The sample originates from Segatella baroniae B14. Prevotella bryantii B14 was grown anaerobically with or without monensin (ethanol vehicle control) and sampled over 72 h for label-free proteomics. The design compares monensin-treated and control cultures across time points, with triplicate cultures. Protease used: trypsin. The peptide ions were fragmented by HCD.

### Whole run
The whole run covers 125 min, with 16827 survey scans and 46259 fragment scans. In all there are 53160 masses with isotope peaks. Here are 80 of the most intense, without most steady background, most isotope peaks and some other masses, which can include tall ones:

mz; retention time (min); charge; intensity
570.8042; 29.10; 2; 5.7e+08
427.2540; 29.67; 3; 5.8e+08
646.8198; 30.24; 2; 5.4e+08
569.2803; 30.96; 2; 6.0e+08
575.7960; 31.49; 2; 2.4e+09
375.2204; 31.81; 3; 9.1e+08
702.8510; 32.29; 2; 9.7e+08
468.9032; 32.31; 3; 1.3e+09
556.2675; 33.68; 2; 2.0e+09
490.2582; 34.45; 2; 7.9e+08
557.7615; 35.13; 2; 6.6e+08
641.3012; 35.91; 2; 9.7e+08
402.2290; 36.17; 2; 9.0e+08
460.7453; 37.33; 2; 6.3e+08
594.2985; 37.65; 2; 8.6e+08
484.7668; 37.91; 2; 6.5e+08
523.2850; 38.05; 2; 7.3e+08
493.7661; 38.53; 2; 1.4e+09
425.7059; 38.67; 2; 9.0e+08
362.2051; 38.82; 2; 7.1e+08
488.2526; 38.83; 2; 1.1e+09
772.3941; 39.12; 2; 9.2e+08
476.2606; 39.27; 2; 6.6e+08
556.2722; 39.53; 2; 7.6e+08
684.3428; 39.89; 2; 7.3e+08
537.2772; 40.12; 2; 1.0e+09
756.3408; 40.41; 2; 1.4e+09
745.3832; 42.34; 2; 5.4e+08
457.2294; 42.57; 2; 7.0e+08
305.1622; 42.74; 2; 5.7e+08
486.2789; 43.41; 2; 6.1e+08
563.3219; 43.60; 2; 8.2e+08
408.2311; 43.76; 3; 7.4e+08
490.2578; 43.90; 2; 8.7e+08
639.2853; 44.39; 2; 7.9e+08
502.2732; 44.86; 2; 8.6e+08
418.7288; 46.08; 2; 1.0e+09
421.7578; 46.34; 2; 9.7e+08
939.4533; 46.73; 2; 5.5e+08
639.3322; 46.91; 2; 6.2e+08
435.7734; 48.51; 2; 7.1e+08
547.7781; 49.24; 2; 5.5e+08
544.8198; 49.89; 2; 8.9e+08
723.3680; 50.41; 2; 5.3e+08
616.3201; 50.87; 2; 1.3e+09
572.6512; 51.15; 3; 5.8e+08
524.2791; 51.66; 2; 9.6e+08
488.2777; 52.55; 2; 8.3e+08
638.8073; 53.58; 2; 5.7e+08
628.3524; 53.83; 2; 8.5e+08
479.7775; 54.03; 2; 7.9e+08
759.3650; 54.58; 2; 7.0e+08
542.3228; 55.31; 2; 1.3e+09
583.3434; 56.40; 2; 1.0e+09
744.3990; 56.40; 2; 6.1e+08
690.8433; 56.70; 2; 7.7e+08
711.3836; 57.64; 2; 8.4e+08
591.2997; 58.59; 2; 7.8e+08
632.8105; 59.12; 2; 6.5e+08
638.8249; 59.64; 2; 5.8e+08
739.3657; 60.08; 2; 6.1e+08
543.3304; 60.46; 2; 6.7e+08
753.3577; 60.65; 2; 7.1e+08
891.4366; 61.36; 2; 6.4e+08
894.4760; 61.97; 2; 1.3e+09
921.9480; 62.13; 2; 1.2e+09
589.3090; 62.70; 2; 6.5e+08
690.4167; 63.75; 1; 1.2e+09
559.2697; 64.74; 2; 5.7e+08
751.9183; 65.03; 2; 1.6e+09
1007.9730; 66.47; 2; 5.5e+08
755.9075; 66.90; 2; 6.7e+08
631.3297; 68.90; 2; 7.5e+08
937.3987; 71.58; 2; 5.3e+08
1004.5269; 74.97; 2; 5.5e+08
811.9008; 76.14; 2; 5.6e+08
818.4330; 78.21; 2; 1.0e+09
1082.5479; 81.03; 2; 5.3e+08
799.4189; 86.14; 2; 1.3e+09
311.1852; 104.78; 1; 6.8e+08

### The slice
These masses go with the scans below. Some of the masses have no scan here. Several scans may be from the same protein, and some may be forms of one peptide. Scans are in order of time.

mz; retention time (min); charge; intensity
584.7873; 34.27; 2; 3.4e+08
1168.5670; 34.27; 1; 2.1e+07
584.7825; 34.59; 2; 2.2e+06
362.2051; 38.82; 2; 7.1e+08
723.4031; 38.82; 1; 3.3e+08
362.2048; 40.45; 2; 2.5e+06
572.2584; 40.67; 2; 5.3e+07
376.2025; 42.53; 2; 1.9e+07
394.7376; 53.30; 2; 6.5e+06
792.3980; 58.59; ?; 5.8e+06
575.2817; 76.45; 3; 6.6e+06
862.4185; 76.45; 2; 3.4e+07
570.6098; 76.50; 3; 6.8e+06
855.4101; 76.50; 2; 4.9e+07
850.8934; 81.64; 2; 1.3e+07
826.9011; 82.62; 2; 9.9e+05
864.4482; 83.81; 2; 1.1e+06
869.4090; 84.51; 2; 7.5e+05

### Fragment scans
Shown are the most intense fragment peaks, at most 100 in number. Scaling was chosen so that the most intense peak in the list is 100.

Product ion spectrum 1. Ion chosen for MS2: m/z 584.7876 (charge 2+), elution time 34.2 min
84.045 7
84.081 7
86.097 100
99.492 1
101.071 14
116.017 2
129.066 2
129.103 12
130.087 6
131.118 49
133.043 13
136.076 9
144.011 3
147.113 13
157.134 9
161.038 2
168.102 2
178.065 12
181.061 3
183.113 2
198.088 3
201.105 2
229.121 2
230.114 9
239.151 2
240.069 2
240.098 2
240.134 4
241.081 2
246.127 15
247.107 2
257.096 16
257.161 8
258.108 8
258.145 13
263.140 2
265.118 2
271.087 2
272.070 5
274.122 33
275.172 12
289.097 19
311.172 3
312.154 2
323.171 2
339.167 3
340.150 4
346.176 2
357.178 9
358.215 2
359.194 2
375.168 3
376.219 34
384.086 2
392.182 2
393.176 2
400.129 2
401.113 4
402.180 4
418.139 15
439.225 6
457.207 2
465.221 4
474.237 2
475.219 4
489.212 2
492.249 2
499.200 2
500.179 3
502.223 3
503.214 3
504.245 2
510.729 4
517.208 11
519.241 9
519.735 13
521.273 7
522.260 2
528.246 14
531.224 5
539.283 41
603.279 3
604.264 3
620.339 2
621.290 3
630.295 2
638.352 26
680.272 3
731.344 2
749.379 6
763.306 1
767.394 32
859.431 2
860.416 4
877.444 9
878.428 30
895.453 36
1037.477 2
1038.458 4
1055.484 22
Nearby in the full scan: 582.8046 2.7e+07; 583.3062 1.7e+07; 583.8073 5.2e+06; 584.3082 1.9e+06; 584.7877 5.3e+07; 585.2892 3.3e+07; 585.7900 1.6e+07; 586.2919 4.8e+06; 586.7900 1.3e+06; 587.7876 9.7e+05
Sequence: IC(+57.02)QEVYTQK (0.99)
Protein: Putative lipoprotein (PBR_0668, D8DZR1, Segatella baroniae)
Fragment annotation: 86.097 (imm(L/I)), 539.283 (y4), 895.453 (y7), 376.219 (y3), 274.122 (b2), 767.394 (y6), 878.428 (y7-NH3), 638.352 (y5), 1055.484 (y8), 289.097 (int. C(+57.02)Q), 246.127 (a2), 418.139 (int. C(+57.02)QE), 528.246 (y8^2), 101.071 (imm(Q)), 133.043 (imm(C(cam))), 519.735 (y8-NH3^2), 258.145 (y2-NH3), 147.113 (y1), 275.172 (y2), 129.103 (y1-H2O), 517.208 (int. C(+57.02)QEV), 877.444 (y7-H2O), 136.076 (imm(Y)), 519.241 (y8-H2O^2), 230.114 (int. TQ), 357.178 (int. QEV), 258.108 (int. QE), 257.161 (y2-H2O), 84.081 (imm(K-NH3)), 84.045 (imm(E-H2O)), 521.273 (y4-H2O), 439.225 (y7-H2O^2), 130.087 (y1-NH3), 749.379 (y6-H2O), 531.224 (b4), 402.180 (b3), 1038.458 (y8-NH3), 375.168 (int. YTQ-H2O), 339.167 (int. QEV-H2O), 393.176 (int. YTQ), 620.339 (y5-H2O), 522.260 (y4-NH3), 247.107 (int. YT-H2O), 265.118 (int. YT), 263.140 (int. VY), 359.194 (y3-NH3), 229.121 (int. EV), 240.098 (int. QE-H2O), 492.249 (int. VYTQ), 400.129 (int. C(+57.02)QE-H2O), 392.182 (int. EVY), 1037.477 (y8-H2O), 630.295 (b5)

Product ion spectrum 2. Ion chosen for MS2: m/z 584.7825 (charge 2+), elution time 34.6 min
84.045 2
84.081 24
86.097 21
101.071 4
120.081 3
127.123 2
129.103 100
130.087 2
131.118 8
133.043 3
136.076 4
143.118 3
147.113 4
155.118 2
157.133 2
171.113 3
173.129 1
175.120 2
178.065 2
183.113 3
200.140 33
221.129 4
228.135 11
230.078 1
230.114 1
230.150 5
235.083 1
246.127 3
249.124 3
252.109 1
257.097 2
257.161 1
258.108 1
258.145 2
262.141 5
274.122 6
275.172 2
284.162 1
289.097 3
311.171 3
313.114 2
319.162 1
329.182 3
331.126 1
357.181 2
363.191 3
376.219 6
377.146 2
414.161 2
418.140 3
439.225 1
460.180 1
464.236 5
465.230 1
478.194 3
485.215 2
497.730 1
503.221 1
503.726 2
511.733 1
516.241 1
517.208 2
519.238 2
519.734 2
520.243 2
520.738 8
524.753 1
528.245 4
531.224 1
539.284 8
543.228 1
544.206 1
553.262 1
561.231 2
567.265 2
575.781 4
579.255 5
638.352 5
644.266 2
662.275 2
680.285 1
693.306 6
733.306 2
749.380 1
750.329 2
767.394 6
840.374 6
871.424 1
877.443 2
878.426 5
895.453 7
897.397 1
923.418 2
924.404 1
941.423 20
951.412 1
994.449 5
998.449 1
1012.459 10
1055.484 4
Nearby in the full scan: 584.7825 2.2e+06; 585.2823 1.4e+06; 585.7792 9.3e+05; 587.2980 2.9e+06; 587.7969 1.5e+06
Same precursor as scan 1 and at about the same time. Shared peaks include scan 1's y2, y3, y4, y5, y6, y7, y8 and y8^2.
Sequence: IC(+57.02)QEVYTQK (0.90)
Protein: Putative lipoprotein (PBR_0668, D8DZR1, Segatella baroniae)
Fragment annotation: 129.103 (y1-H2O), 84.081 (imm(K-NH3)), 86.097 (imm(L/I)), 539.284 (y4), 895.453 (y7), 376.219 (y3), 274.122 (b2), 767.394 (y6), 878.426 (y7-NH3), 638.352 (y5), 147.113 (y1), 136.076 (imm(Y)), 1055.484 (y8), 575.781 (precursor-H2O^2), 101.071 (imm(Q)), 528.245 (y8^2), 246.127 (a2), 133.043 (imm(C(cam))), 418.140 (int. C(+57.02)QE), 258.145 (y2-NH3), 84.045 (imm(E-H2O)), 517.208 (int. C(+57.02)QEV), 275.172 (y2), 130.087 (y1-NH3), 519.734 (y8-NH3^2), 877.443 (y7-H2O), 520.243 (int. QEVY), 519.238 (y8-H2O^2), 257.161 (y2-H2O), 531.224 (b4), 749.380 (y6-H2O), 439.225 (y7-H2O^2)

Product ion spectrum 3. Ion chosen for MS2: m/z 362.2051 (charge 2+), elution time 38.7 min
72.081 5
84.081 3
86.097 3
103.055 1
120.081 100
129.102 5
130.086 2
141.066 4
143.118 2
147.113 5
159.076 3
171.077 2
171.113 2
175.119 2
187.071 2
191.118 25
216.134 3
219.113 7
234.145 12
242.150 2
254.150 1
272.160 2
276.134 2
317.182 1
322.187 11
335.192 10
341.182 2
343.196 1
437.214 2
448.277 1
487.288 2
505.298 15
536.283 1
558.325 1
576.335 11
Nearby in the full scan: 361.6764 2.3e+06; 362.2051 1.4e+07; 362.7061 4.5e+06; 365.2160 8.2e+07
Sequence: FAGLTSK (0.99)
Protein: Putative lipoprotein (PBR_0668, D8DZR1, Segatella baroniae)
Fragment annotation: 120.081 (imm(F)), 191.118 (a2), 505.298 (y5), 234.145 (y2), 576.335 (y6), 335.192 (y3), 219.113 (b2), 147.113 (y1), 129.102 (y1-H2O), 86.097 (imm(L/I)), 84.081 (imm(K-NH3)), 216.134 (y2-H2O), 171.113 (int. GL), 130.086 (y1-NH3), 272.160 (int. GLT), 143.118 (int. GL-CO), 487.288 (y5-H2O), 276.134 (b3), 242.150 (int. AGL), 448.277 (y4), 254.150 (int. GLT-H2O), 317.182 (y3-H2O), 343.196 (int. AGLT), 558.325 (y6-H2O)

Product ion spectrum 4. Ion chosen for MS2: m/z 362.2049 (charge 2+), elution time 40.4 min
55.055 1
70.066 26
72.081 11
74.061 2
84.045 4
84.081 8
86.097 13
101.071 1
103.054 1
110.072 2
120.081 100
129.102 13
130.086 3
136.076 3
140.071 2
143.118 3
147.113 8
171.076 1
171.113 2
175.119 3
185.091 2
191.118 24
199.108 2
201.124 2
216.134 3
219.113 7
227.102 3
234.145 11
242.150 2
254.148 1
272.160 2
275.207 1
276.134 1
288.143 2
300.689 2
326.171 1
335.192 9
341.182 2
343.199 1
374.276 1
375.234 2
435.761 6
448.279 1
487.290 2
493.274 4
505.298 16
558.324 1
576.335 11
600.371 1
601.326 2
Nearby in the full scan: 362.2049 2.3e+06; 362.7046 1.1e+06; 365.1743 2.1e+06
Same precursor as scan 3, but 2 min later. Recurring here: scan 3's b2, b3, y1, y2, y3, y4, y5 and y6.
Sequence: FAGLTSK (0.99)
Protein: Putative lipoprotein (PBR_0668, D8DZR1, Segatella baroniae)
Fragment annotation: 120.081 (imm(F)), 191.118 (a2), 505.298 (y5), 86.097 (imm(L/I)), 129.102 (y1-H2O), 576.335 (y6), 234.145 (y2), 335.192 (y3), 84.081 (imm(K-NH3)), 147.113 (y1), 219.113 (b2), 216.134 (y2-H2O), 143.118 (int. GL-CO), 130.086 (y1-NH3), 171.113 (int. GL), 74.061 (imm(T)), 272.160 (int. GLT), 487.290 (y5-H2O), 242.150 (int. AGL), 276.134 (b3), 254.148 (int. GLT-H2O), 448.279 (y4), 343.199 (int. AGLT), 558.324 (y6-H2O)

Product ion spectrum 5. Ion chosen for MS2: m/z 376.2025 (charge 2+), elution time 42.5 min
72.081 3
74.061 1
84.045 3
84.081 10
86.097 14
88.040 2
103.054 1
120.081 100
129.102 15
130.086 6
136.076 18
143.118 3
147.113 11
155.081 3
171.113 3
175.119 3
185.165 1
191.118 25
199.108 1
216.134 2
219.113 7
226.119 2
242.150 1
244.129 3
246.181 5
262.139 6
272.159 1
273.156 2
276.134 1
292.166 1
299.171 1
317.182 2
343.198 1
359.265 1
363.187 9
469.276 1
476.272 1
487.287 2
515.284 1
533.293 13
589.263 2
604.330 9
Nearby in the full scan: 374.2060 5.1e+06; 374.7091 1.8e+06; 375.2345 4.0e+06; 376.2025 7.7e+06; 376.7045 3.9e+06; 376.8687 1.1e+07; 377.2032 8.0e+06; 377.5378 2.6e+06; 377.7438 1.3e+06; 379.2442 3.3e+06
Relative to scan 3, this peptide measures about 27.99 Da heavier. The peaks in common include that scan's b2, b3 and y1. Moved by the same mass: scan 3's y2 to 262.139, y3 to 363.187, y4 to 476.272, y5 to 533.293, y6 to 604.330.
Sequence: FAGLTS(+27.99)K (0.90)
Protein: Putative lipoprotein (PBR_0668, D8DZR1, Segatella baroniae)
Fragment annotation: 120.081 (imm(F)), 191.118 (a2), 129.102 (y1-H2O), 86.097 (imm(L/I)), 533.293 (y5), 147.113 (y1), 84.081 (imm(K-NH3)), 604.330 (y6), 363.187 (y3), 219.113 (b2), 262.139 (y2), 130.086 (y1-NH3), 244.129 (y2-H2O), 171.113 (int. GL), 143.118 (int. GL-CO), 242.150 (int. AGL), 476.272 (y4), 276.134 (b3), 272.159 (int. GLT), 515.284 (y5-H2O), 74.061 (imm(T)), 343.198 (int. AGLT)

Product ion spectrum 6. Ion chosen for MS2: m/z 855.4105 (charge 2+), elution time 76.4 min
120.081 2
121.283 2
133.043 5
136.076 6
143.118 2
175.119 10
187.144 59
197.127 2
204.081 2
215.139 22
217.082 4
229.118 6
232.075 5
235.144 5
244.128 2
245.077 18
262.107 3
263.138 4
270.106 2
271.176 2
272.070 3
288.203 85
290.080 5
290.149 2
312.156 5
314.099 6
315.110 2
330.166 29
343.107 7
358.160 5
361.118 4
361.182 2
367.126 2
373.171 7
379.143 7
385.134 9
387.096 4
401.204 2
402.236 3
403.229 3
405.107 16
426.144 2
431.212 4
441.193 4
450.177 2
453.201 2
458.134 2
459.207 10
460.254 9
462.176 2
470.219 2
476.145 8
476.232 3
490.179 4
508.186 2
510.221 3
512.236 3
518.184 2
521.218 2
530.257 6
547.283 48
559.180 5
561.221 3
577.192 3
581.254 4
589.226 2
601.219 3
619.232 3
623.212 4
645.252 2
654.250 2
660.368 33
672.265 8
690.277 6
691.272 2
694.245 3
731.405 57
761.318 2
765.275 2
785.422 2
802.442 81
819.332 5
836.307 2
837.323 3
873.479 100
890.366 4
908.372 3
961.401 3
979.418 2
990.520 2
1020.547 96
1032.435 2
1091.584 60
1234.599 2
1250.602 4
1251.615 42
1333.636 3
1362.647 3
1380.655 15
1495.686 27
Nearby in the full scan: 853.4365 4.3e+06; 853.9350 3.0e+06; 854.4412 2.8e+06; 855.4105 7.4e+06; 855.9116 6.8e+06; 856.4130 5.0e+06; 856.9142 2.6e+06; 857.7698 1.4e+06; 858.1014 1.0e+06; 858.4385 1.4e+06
Sequence: TLDEC(+57.02)AFAAAISGDLR (0.99)
Protein: Putative lipoprotein (PBR_0668, D8DZR1, Segatella baroniae)
Fragment annotation: 873.479 (y9), 1020.547 (y10), 288.203 (y2), 802.442 (y8), 1091.584 (y11), 187.144 (a2), 731.405 (y7), 547.283 (y5), 1251.615 (y12), 660.368 (y6), 330.166 (b3), 1495.686 (y14), 215.139 (b2), 245.077 (int. DE), 405.107 (int. DEC(+57.02)), 1380.655 (y13), 175.119 (y1), 459.207 (b4), 460.254 (y4), 672.265 (b6-H2O), 476.145 (int. DEC(+57.02)A), 373.171 (int. ISGD), 343.107 (int. EC(+57.02)A-H2O), 379.143 (int. C(+57.02)AF), 690.277 (b6), 229.118 (int. LD), 530.257 (y5-NH3), 290.080 (int. EC(+57.02)), 819.332 (b7-H2O), 232.075 (int. C(+57.02)A), 133.043 (imm(C(cam))), 358.160 (int. LDE), 312.156 (b3-H2O), 361.118 (int. EC(+57.02)A), 890.366 (b8-H2O), 441.193 (b4-H2O), 387.096 (int. DEC(+57.02)-H2O), 431.212 (a4), 217.082 (int. DE-CO), 961.401 (b9-H2O), 272.070 (int. EC(+57.02)-H2O), 403.229 (y3), 1362.647 (y13-H2O), 508.186 (int. EC(+57.02)AF), 271.176 (y2-NH3), 1234.599 (y12-NH3), 204.081 (int. C(+57.02)A-CO), 450.177 (int. C(+57.02)AFA), 979.418 (b9), 197.127 (b2-H2O), 120.081 (imm(F)), 785.422 (y8-NH3), 290.149 (int. AFA)

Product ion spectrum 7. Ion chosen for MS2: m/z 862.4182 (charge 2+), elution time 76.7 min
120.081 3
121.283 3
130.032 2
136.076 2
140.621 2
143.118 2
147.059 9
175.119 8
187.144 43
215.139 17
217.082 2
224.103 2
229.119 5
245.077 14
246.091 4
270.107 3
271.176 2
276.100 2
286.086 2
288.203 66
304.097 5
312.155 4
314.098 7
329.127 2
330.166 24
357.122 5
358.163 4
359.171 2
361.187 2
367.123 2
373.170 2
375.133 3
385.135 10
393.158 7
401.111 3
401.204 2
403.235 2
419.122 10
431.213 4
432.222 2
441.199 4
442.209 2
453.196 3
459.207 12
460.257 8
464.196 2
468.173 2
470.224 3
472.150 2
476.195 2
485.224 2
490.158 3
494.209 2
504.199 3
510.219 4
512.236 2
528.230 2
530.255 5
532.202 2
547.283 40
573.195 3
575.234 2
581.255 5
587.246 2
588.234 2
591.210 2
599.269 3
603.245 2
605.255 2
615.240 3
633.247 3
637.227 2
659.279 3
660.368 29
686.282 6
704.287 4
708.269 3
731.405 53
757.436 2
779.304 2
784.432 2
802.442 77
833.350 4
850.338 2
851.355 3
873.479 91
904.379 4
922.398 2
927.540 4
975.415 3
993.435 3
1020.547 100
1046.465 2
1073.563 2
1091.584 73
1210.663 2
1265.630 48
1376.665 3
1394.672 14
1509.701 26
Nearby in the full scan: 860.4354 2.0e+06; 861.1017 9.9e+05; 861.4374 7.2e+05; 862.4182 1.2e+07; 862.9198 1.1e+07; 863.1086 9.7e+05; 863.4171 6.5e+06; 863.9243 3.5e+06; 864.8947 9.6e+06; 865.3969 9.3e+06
Relative to scan 6, this peptide measures about 14.02 Da heavier. The peaks in common include scan 6's y4, y5, y6, y7, y8, y9, y10 and y11. Shifted by that mass: that scan's b6 to 704.287, b9 to 993.435, y12 to 1265.630, y13 to 1394.672, y14 to 1509.701.
Sequence: TLDEC(+71.04)AFAAAISGDLR (0.90)
Protein: Putative lipoprotein (PBR_0668, D8DZR1, Segatella baroniae)
Fragment annotation: 1020.547 (y10), 873.479 (y9), 802.442 (y8), 1091.584 (y11), 288.203 (y2), 731.405 (y7), 1265.630 (y12), 187.144 (a2), 547.283 (y5), 660.368 (y6), 1509.701 (y14), 330.166 (b3), 215.139 (b2), 245.077 (int. DE), 1394.672 (y13), 459.207 (b4), 419.122 (int. DEC(+71.04)), 460.257 (y4), 175.119 (y1), 393.158 (int. C(+71.04)AF), 686.282 (b6-H2O), 229.119 (int. LD), 530.255 (y5-NH3), 357.122 (int. EC(+71.04)A-H2O), 304.097 (int. EC(+71.04)), 246.091 (int. C(+71.04)A), 358.163 (int. LDE), 704.287 (b6), 431.213 (a4), 833.350 (b7-H2O), 441.199 (b4-H2O), 312.155 (b3-H2O), 904.379 (b8-H2O), 490.158 (int. DEC(+71.04)A), 401.111 (int. DEC(+71.04)-H2O), 375.133 (int. EC(+71.04)A), 1376.665 (y13-H2O), 975.415 (b9-H2O), 120.081 (imm(F)), 615.240 (b5-H2O), 851.355 (b7), 993.435 (b9), 922.398 (b8), 373.170 (int. ISGD), 217.082 (int. DE-CO), 271.176 (y2-NH3), 286.086 (int. EC(+71.04)-H2O), 276.100 (int. EC(+71.04)-CO), 361.187 (int. AFAA), 464.196 (int. C(+71.04)AFA), 784.432 (y8-H2O), 1046.465 (b10-H2O)

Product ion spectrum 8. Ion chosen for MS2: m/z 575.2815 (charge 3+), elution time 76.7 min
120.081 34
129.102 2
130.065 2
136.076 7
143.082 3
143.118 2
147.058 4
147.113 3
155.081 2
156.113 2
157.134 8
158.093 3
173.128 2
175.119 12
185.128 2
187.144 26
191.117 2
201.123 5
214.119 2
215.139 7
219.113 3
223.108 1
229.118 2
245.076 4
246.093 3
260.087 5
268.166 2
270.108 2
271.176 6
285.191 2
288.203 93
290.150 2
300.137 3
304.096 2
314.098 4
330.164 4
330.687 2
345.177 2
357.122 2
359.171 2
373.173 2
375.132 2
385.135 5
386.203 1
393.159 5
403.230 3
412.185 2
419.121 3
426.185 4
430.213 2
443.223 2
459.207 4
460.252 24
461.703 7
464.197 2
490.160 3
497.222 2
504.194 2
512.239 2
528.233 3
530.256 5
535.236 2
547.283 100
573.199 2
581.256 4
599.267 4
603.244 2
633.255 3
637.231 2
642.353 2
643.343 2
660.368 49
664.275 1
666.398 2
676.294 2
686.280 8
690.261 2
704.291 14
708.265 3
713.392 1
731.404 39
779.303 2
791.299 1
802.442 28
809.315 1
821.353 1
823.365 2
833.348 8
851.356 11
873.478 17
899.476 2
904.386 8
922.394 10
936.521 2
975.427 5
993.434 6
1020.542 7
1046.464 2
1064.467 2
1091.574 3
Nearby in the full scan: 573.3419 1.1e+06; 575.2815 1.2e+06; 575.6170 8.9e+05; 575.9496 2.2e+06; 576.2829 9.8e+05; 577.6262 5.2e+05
The same neutral mass as scan 7, in a different charge state and at about the same time. Shared peaks include that scan's y4, y5, y6, y7, y8, y9, y10 and y11.
Sequence: TLDEC(+71.04)AFAAAISGDLR (0.90)
Protein: Putative lipoprotein (PBR_0668, D8DZR1, Segatella baroniae)
Fragment annotation: 547.283 (y5), 288.203 (y2), 660.368 (y6), 731.404 (y7), 120.081 (imm(F)), 802.442 (y8), 187.144 (a2), 460.252 (y4), 873.478 (y9), 704.291 (b6), 175.119 (y1), 851.356 (b7), 922.394 (b8), 904.386 (b8-H2O), 157.134 (int. AI-CO), 686.280 (b6-H2O), 833.348 (b7-H2O), 215.139 (b2), 1020.542 (y10), 271.176 (y2-NH3), 993.434 (b9), 530.256 (y5-NH3), 393.159 (int. C(+71.04)AF), 975.427 (b9-H2O), 201.123 (int. IS), 260.087 (int. SGD), 245.076 (int. DE), 459.207 (b4), 330.164 (b3), 419.121 (int. DEC(+71.04)), 143.082 (int. AA), 158.093 (y1-NH3), 633.255 (b5), 246.093 (int. C(+71.04)A), 403.230 (y3), 1091.574 (y11), 219.113 (int. AF), 490.160 (int. DEC(+71.04)A), 173.128 (int. IS-CO), 1046.464 (b10-H2O), 185.128 (int. AI), 214.119 (int. AAA), 290.150 (int. AFA), 1064.467 (b10), 357.122 (int. EC(+71.04)A-H2O), 823.365 (a7), 643.343 (y6-NH3), 375.132 (int. EC(+71.04)A), 676.294 (a6), 373.173 (int. ISGD), 191.117 (int. AF-CO), 304.096 (int. EC(+71.04)), 443.223 (y4-NH3), 330.687 (y6^2), 464.197 (int. C(+71.04)AFA), 642.353 (y6-H2O), 229.118 (int. LD), 713.392 (y7-H2O), 386.203 (y3-NH3)

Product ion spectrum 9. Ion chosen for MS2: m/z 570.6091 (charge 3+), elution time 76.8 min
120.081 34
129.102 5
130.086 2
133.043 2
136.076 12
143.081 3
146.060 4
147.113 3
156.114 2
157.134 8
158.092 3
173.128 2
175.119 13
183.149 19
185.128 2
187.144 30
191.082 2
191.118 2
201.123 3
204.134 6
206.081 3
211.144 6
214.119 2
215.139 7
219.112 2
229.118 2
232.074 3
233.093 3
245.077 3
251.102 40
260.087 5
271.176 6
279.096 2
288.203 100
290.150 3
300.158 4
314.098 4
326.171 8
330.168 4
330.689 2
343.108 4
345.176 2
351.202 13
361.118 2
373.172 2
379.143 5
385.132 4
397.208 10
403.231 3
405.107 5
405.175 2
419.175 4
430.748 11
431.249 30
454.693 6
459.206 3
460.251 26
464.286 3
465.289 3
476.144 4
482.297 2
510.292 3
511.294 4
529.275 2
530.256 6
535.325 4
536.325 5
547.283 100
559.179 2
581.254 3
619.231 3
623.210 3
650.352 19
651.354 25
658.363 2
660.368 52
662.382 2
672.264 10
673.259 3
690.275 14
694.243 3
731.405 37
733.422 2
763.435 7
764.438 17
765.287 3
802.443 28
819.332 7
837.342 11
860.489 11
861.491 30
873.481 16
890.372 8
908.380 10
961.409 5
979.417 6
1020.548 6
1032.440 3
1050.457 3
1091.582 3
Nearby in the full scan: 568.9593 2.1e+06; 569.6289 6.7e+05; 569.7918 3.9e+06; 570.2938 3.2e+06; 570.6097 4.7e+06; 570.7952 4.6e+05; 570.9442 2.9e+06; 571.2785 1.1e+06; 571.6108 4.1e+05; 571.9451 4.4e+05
The same neutral mass as scan 6, at another charge and at about the same time. The peaks in common include that scan's y4, y5, y6, y7, y8, y9, y10 and y11.
Sequence: TLDEC(+57.02)AFAAAISGDLR (0.99)
Protein: Putative lipoprotein (PBR_0668, D8DZR1, Segatella baroniae)
Fragment annotation: 547.283 (y5), 288.203 (y2), 660.368 (y6), 731.405 (y7), 120.081 (imm(F)), 187.144 (a2), 802.443 (y8), 460.251 (y4), 873.481 (y9), 690.275 (b6), 175.119 (y1), 837.342 (b7), 672.264 (b6-H2O), 908.380 (b8), 890.372 (b8-H2O), 157.134 (int. AI-CO), 215.139 (b2), 819.332 (b7-H2O), 979.417 (b9), 1020.548 (y10), 271.176 (y2-NH3), 530.256 (y5-NH3), 405.107 (int. DEC(+57.02)), 260.087 (int. SGD), 379.143 (int. C(+57.02)AF), 961.409 (b9-H2O), 476.144 (int. DEC(+57.02)A), 343.108 (int. EC(+57.02)A-H2O), 330.168 (b3), 245.077 (int. DE), 201.123 (int. IS), 403.231 (y3), 143.081 (int. AA), 1050.457 (b10), 619.231 (b5), 232.074 (int. C(+57.02)A), 290.150 (int. AFA), 459.206 (b4), 1032.440 (b10-H2O), 158.092 (y1-NH3), 1091.582 (y11), 219.112 (int. AF), 373.172 (int. ISGD), 529.275 (y5-H2O), 133.043 (imm(C(cam))), 214.119 (int. AAA), 229.118 (int. LD), 361.118 (int. EC(+57.02)A), 330.689 (y6^2), 173.128 (int. IS-CO), 191.118 (int. AF-CO), 185.128 (int. AI)
Likely co-fragmented peptide: DYPIDAIFGK, charge 2, m/z 569.79; its peaks: 147.113 (y1), 204.134 (y2), 279.096 (b2), 351.202 (y3), 464.286 (y4), 535.325 (y5), 650.352 (y6), 763.435 (y7), 860.489 (y8)

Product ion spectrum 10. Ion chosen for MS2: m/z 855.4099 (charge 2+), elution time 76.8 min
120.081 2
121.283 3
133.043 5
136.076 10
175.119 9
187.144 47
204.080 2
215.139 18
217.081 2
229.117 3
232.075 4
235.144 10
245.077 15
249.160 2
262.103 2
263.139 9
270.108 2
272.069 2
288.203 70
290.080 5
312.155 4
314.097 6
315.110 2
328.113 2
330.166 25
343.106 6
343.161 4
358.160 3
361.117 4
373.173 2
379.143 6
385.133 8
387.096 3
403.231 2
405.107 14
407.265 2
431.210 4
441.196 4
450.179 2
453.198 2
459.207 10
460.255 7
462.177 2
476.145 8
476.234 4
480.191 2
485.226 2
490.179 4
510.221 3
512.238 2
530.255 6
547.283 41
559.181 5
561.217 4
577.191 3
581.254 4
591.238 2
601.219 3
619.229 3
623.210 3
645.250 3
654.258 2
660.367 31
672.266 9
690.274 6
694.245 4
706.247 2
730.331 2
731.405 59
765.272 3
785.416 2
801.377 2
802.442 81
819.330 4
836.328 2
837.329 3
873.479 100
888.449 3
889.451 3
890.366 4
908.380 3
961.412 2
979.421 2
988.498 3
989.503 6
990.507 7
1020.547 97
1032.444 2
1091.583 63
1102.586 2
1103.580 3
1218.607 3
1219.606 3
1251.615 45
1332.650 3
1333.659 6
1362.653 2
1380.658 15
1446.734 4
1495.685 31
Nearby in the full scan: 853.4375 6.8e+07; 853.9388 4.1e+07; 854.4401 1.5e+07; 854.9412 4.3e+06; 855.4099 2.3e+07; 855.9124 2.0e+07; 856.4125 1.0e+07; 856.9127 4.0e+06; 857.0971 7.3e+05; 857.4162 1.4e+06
Same neutral mass as scan 9, in a different charge state and at about the same time. Recurring here: that scan's y4, y5, y6, y7, y8, y9, y10 and y11.
Sequence: TLDEC(+57.02)AFAAAISGDLR (0.99)
Protein: Putative lipoprotein (PBR_0668, D8DZR1, Segatella baroniae)
Fragment annotation: 873.479 (y9), 1020.547 (y10), 802.442 (y8), 288.203 (y2), 1091.583 (y11), 731.405 (y7), 187.144 (a2), 1251.615 (y12), 547.283 (y5), 660.367 (y6), 1495.685 (y14), 330.166 (b3), 215.139 (b2), 245.077 (int. DE), 1380.658 (y13), 405.107 (int. DEC(+57.02)), 459.207 (b4), 175.119 (y1), 672.266 (b6-H2O), 476.145 (int. DEC(+57.02)A), 460.255 (y4), 343.106 (int. EC(+57.02)A-H2O), 379.143 (int. C(+57.02)AF), 690.274 (b6), 530.255 (y5-NH3), 290.080 (int. EC(+57.02)), 133.043 (imm(C(cam))), 819.330 (b7-H2O), 441.196 (b4-H2O), 312.155 (b3-H2O), 232.075 (int. C(+57.02)A), 890.366 (b8-H2O), 361.117 (int. EC(+57.02)A), 431.210 (a4), 229.117 (int. LD), 387.096 (int. DEC(+57.02)-H2O), 358.160 (int. LDE), 908.380 (b8), 961.412 (b9-H2O), 373.173 (int. ISGD), 217.081 (int. DE-CO), 272.069 (int. EC(+57.02)-H2O), 403.231 (y3), 450.179 (int. C(+57.02)AFA), 204.080 (int. C(+57.02)A-CO), 1032.444 (b10-H2O), 979.421 (b9), 120.081 (imm(F)), 1362.653 (y13-H2O), 785.416 (y8-NH3)

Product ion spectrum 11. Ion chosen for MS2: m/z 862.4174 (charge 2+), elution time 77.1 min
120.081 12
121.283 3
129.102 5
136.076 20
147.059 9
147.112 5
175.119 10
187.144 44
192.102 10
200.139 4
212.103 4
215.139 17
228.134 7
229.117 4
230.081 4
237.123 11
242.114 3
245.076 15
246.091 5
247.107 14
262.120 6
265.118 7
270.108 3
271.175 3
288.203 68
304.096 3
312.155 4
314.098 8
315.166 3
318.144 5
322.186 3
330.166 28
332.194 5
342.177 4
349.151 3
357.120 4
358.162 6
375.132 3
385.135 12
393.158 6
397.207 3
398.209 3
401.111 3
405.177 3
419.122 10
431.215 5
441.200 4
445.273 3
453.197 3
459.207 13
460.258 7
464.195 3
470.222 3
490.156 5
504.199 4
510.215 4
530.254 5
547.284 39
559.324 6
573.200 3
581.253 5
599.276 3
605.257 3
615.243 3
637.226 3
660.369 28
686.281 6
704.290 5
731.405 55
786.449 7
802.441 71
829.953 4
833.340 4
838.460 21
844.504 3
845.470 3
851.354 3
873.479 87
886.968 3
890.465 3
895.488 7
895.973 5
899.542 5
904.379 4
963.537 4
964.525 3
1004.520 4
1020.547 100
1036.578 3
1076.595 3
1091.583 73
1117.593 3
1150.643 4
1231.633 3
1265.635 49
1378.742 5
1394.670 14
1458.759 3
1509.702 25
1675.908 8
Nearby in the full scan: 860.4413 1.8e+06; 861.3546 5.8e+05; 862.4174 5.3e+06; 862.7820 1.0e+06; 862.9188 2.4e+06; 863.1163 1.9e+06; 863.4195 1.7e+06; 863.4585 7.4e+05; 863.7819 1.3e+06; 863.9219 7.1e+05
The same precursor as scan 7 and at about the same time. The peaks in common include that scan's y7, y8, y9, y10, y11, y12, y13 and y14.
Sequence: TLDEC(+71.04)AFAAAISGDLR (0.90)
Protein: Putative lipoprotein (PBR_0668, D8DZR1, Segatella baroniae)
Fragment annotation: 1020.547 (y10), 873.479 (y9), 1091.583 (y11), 802.441 (y8), 288.203 (y2), 731.405 (y7), 1265.635 (y12), 187.144 (a2), 547.284 (y5), 660.369 (y6), 330.166 (b3), 1509.702 (y14), 215.139 (b2), 245.076 (int. DE), 1394.670 (y13), 459.207 (b4), 120.081 (imm(F)), 175.119 (y1), 419.122 (int. DEC(+71.04)), 686.281 (b6-H2O), 393.158 (int. C(+71.04)AF), 358.162 (int. LDE), 530.254 (y5-NH3), 704.290 (b6), 431.215 (a4), 246.091 (int. C(+71.04)A), 229.117 (int. LD), 312.155 (b3-H2O), 357.120 (int. EC(+71.04)A-H2O), 441.200 (b4-H2O), 904.379 (b8-H2O), 304.096 (int. EC(+71.04)), 615.243 (b5-H2O), 851.354 (b7), 271.175 (y2-NH3), 401.111 (int. DEC(+71.04)-H2O), 375.132 (int. EC(+71.04)A), 464.195 (int. C(+71.04)AFA)

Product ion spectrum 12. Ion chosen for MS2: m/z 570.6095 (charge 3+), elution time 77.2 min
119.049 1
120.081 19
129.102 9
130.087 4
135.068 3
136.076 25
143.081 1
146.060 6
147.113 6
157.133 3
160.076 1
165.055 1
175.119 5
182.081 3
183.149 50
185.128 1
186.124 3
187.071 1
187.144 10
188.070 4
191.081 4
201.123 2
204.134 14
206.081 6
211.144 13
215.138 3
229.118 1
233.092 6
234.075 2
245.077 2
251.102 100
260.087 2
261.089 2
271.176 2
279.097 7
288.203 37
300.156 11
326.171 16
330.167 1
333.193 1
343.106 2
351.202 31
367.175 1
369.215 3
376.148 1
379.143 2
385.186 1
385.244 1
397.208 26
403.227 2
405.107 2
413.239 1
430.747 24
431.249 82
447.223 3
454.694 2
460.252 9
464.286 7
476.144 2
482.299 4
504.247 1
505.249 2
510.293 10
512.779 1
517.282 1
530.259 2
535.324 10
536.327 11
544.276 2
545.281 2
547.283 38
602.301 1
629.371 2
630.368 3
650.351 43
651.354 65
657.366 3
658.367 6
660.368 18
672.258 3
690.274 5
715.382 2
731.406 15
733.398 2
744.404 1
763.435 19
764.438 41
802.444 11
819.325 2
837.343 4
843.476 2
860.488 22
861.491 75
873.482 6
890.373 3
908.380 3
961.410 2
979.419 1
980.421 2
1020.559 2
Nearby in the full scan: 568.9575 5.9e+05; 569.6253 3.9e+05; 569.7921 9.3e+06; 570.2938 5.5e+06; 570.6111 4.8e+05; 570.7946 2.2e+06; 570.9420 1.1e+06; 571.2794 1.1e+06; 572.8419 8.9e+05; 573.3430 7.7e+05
The same neutral mass as scan 6, in a different charge state. The peaks in common include that scan's y3, y4, y5, y6, y7, y8, y9 and y10.
Sequence: TLDEC(+57.02)AFAAAISGDLR (0.99)
Protein: Putative lipoprotein (PBR_0668, D8DZR1, Segatella baroniae)
Fragment annotation: 547.283 (y5), 288.203 (y2), 120.081 (imm(F)), 660.368 (y6), 731.406 (y7), 802.444 (y8), 187.144 (a2), 460.252 (y4), 873.482 (y9), 175.119 (y1), 690.274 (b6), 837.343 (b7), 672.258 (b6-H2O), 890.373 (b8-H2O), 215.138 (b2), 908.380 (b8), 819.325 (b7-H2O), 1020.559 (y10), 530.259 (y5-NH3), 271.176 (y2-NH3), 961.410 (b9-H2O), 403.227 (y3), 980.421 (b9 M+1), 979.419 (b9), 330.167 (b3)
Likely co-fragmented peptide: DYPIDAIFGK, charge 2, m/z 569.79; its peaks: 147.113 (y1), 204.134 (y2), 279.097 (b2), 351.202 (y3), 376.148 (b3), 464.286 (y4), 535.324 (y5), 650.351 (y6), 763.435 (y7), 860.488 (y8)

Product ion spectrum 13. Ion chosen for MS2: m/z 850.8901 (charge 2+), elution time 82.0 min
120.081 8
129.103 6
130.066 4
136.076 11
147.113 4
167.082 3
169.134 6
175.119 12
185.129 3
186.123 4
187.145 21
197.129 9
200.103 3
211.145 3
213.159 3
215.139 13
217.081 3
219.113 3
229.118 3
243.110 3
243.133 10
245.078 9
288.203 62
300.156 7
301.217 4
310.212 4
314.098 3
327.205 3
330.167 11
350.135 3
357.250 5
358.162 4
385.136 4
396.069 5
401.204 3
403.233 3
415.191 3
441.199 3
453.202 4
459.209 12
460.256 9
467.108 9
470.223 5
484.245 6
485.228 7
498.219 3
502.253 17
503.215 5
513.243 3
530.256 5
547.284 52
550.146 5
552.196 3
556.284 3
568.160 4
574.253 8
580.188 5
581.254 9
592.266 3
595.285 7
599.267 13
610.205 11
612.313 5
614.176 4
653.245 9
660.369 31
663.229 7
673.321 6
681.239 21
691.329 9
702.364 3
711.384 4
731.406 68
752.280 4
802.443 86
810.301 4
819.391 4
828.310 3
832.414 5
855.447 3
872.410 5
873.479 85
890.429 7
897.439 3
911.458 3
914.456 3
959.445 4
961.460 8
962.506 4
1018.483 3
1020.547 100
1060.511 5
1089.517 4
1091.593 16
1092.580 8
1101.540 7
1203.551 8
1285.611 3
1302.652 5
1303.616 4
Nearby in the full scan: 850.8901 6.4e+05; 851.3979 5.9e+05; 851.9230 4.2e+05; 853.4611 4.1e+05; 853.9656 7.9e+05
Relative to scan 10, the neutral mass is about 9.04 Da lighter. Recurring here: scan 10's y4, y5, y6, y7, y8, y9, y10 and y11. Moved by the same mass: scan 10's b6 to 681.239.
Sequence: TLDEC(+47.98)AFAAAISGDLR (0.90)
Protein: Putative lipoprotein (PBR_0668, D8DZR1, Segatella baroniae)
Fragment annotation: 1020.547 (y10), 802.443 (y8), 873.479 (y9), 731.406 (y7), 288.203 (y2), 547.284 (y5), 660.369 (y6), 681.239 (b6), 187.145 (a2), 1091.593 (y11), 215.139 (b2), 459.209 (b4), 175.119 (y1), 610.205 (b5), 330.167 (b3), 245.078 (int. DE), 460.256 (y4), 197.129 (b2-H2O), 653.245 (a6), 467.108 (int. DEC(+47.98)A), 120.081 (imm(F)), 663.229 (b6-H2O), 530.256 (y5-NH3), 396.069 (int. DEC(+47.98)), 810.301 (b7-H2O), 358.162 (int. LDE), 441.199 (b4-H2O), 828.310 (b7), 229.118 (int. LD), 185.129 (int. AI), 219.113 (int. AF), 403.233 (y3), 217.081 (int. DE-CO), 327.205 (int. AAAI)

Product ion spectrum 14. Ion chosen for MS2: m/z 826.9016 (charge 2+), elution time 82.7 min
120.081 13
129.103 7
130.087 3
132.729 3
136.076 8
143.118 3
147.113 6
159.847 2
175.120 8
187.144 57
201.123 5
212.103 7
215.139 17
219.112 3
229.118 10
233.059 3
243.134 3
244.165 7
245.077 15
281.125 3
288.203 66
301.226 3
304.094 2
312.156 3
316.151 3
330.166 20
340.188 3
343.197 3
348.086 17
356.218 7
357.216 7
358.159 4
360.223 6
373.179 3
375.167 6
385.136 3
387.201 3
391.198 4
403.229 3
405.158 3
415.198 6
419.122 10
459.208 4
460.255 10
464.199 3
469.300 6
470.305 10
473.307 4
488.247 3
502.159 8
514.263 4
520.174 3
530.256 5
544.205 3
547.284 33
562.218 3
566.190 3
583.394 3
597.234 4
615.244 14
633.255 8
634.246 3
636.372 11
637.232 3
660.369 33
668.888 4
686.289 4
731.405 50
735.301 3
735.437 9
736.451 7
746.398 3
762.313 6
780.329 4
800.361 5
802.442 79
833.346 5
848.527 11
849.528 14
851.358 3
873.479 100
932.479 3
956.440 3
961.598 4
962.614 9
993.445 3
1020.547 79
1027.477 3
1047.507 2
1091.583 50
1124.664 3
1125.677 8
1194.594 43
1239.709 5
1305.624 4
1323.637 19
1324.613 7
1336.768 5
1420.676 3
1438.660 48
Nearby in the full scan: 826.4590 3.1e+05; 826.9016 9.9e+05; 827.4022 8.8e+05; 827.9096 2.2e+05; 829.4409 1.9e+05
Compared with scan 10, the neutral mass is about 57.02 Da lighter. Shared peaks include scan 10's y4, y5, y6, y7, y8, y9, y10 and y11. Shifted by that mass: scan 10's b6 to 633.255, b8 to 851.358, y12 to 1194.594, y13 to 1323.637, y14 to 1438.660.
Sequence: TLDECAFAAAISGDLR (0.99)
Protein: Putative lipoprotein (PBR_0668, D8DZR1, Segatella baroniae)
Fragment annotation: 873.479 (y9), 1020.547 (y10), 802.442 (y8), 288.203 (y2), 187.144 (a2), 1091.583 (y11), 731.405 (y7), 1438.660 (y14), 1194.594 (y12), 547.284 (y5), 660.369 (y6), 330.166 (b3), 1323.637 (y13), 348.086 (int. DEC), 215.139 (b2), 245.077 (int. DE), 615.244 (b6-H2O), 120.081 (imm(F)), 460.255 (y4), 229.118 (int. LD), 419.122 (int. DECA), 175.120 (y1), 633.255 (b6), 762.313 (b7-H2O), 833.346 (b8-H2O), 201.123 (int. IS), 530.256 (y5-NH3), 358.159 (int. LDE), 1305.624 (y13-H2O), 459.208 (b4), 780.329 (b7), 544.205 (b5-H2O), 562.218 (b5), 233.059 (int. EC), 219.112 (int. AF), 312.156 (b3-H2O), 403.229 (y3), 851.358 (b8), 343.197 (int. AAIS), 304.094 (int. ECA)

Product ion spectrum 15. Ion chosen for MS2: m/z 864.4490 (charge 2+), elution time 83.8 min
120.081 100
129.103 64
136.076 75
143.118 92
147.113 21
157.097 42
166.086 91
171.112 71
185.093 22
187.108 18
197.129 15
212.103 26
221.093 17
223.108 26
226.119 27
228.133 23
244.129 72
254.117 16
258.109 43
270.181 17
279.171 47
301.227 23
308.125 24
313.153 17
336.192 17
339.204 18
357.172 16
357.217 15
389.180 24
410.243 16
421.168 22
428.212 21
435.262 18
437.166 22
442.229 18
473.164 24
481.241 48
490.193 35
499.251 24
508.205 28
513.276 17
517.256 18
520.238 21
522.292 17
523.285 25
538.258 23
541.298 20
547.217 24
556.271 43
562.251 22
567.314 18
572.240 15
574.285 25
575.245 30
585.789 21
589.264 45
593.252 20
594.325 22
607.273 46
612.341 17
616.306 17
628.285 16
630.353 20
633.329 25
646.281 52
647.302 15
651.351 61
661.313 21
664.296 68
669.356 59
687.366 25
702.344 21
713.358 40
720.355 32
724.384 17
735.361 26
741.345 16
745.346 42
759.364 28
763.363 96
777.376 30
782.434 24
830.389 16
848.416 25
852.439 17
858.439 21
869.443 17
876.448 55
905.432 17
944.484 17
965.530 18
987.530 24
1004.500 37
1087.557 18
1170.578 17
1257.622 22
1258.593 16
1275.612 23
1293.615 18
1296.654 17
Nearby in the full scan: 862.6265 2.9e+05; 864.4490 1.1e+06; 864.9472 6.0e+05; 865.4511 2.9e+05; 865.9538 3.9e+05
Sequence: GVSYGEAVIGATTSVGLF (0.99)
Protein: Putative lipoprotein (PBR_0668, D8DZR1, Segatella baroniae)
Fragment annotation: 120.081 (imm(F)), 763.363 (b8), 166.086 (y1), 136.076 (imm(Y)), 244.129 (b3), 664.296 (b7), 129.103 (a2), 876.448 (b9), 646.281 (b7-H2O), 279.171 (y2), 258.109 (int. GEA), 157.097 (b2), 745.346 (b8-H2O), 1004.500 (b11), 575.245 (b6-H2O), 226.119 (b3-H2O), 308.125 (int. SYG), 389.180 (b4-H2O), 1275.612 (b14-H2O), 437.166 (int. SYGE), 858.439 (b9-H2O), 593.252 (b6), 965.530 (y10), 435.262 (y4), 724.384 (y7), 522.292 (y5), 270.181 (int. VIG), 336.192 (y3), 852.439 (y9), 357.217 (int. SVGL)

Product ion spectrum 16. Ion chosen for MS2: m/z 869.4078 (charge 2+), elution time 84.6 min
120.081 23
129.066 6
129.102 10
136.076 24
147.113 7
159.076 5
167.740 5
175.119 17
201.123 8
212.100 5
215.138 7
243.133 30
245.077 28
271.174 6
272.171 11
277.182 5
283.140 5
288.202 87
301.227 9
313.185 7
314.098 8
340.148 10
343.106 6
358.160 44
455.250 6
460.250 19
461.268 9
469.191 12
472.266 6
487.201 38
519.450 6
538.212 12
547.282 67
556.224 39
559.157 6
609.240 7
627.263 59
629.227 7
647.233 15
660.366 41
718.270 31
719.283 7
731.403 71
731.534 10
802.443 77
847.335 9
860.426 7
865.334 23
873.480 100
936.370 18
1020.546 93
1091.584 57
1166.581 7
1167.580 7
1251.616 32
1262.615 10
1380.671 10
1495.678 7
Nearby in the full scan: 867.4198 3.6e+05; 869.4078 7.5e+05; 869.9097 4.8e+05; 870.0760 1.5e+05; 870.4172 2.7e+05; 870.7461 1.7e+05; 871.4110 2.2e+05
Sequence: (+27.99)-TLDEC(+57.02)AFAAAISGDLR (0.45); else T(+27.99)LDEC(+57.02)AFAAAISGDLR (0.40); else something unlisted (0.15)
The site of the modification is ambiguous.
Protein: Putative lipoprotein (PBR_0668, D8DZR1, Segatella baroniae)
Fragment annotation (top candidate): 873.480 (y9), 1020.546 (y10), 288.202 (y2), 802.443 (y8), 731.403 (y7), 547.282 (y5), 1091.584 (y11), 358.160 (b3), 660.366 (y6), 487.201 (b4), 1251.616 (y12), 718.270 (b6), 243.133 (b2), 245.077 (int. DE), 865.334 (b7), 120.081 (imm(F)), 460.250 (y4), 936.370 (b8), 175.119 (y1), 647.233 (b5), 469.191 (b4-H2O), 340.148 (b3-H2O), 847.335 (b7-H2O), 201.123 (int. IS), 1495.678 (y14), 215.138 (a2), 629.227 (b5-H2O), 271.174 (y2-NH3)

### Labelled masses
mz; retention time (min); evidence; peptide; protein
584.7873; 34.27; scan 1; IC(+57.02)QEVYTQK; Putative lipoprotein (D8DZR1)
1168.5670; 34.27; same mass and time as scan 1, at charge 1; IC(+57.02)QEVYTQK; Putative lipoprotein (D8DZR1)
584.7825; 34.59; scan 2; IC(+57.02)QEVYTQK; Putative lipoprotein (D8DZR1)
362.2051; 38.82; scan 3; FAGLTSK; Putative lipoprotein (D8DZR1)
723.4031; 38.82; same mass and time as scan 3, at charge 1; FAGLTSK; Putative lipoprotein (D8DZR1)
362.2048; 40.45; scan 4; FAGLTSK; Putative lipoprotein (D8DZR1)
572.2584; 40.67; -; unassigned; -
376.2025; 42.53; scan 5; FAGLTS(+27.99)K; Putative lipoprotein (D8DZR1)
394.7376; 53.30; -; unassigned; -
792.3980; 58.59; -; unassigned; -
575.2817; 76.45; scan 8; TLDEC(+71.04)AFAAAISGDLR; Putative lipoprotein (D8DZR1)
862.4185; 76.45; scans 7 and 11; TLDEC(+71.04)AFAAAISGDLR; Putative lipoprotein (D8DZR1)
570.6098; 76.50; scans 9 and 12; TLDEC(+57.02)AFAAAISGDLR; Putative lipoprotein (D8DZR1)
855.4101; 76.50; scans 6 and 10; TLDEC(+57.02)AFAAAISGDLR; Putative lipoprotein (D8DZR1)
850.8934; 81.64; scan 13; TLDEC(+47.98)AFAAAISGDLR; Putative lipoprotein (D8DZR1)
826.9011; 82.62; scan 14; TLDECAFAAAISGDLR; Putative lipoprotein (D8DZR1)
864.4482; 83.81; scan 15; GVSYGEAVIGATTSVGLF; Putative lipoprotein (D8DZR1)
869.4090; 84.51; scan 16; (+27.99)-TLDEC(+57.02)AFAAAISGDLR (site uncertain); Putative lipoprotein (D8DZR1)

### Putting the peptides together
- Scans 1, 2, 3, 4, 5, 6, 7, 8, 9, 10, 11, 12, 13, 14, 15 and 16: 4 peptides of Putative lipoprotein (PBR_0668, D8DZR1, Segatella baroniae). These scans cover residues 202-217, 252-276 and 294-302 of its 434 residues.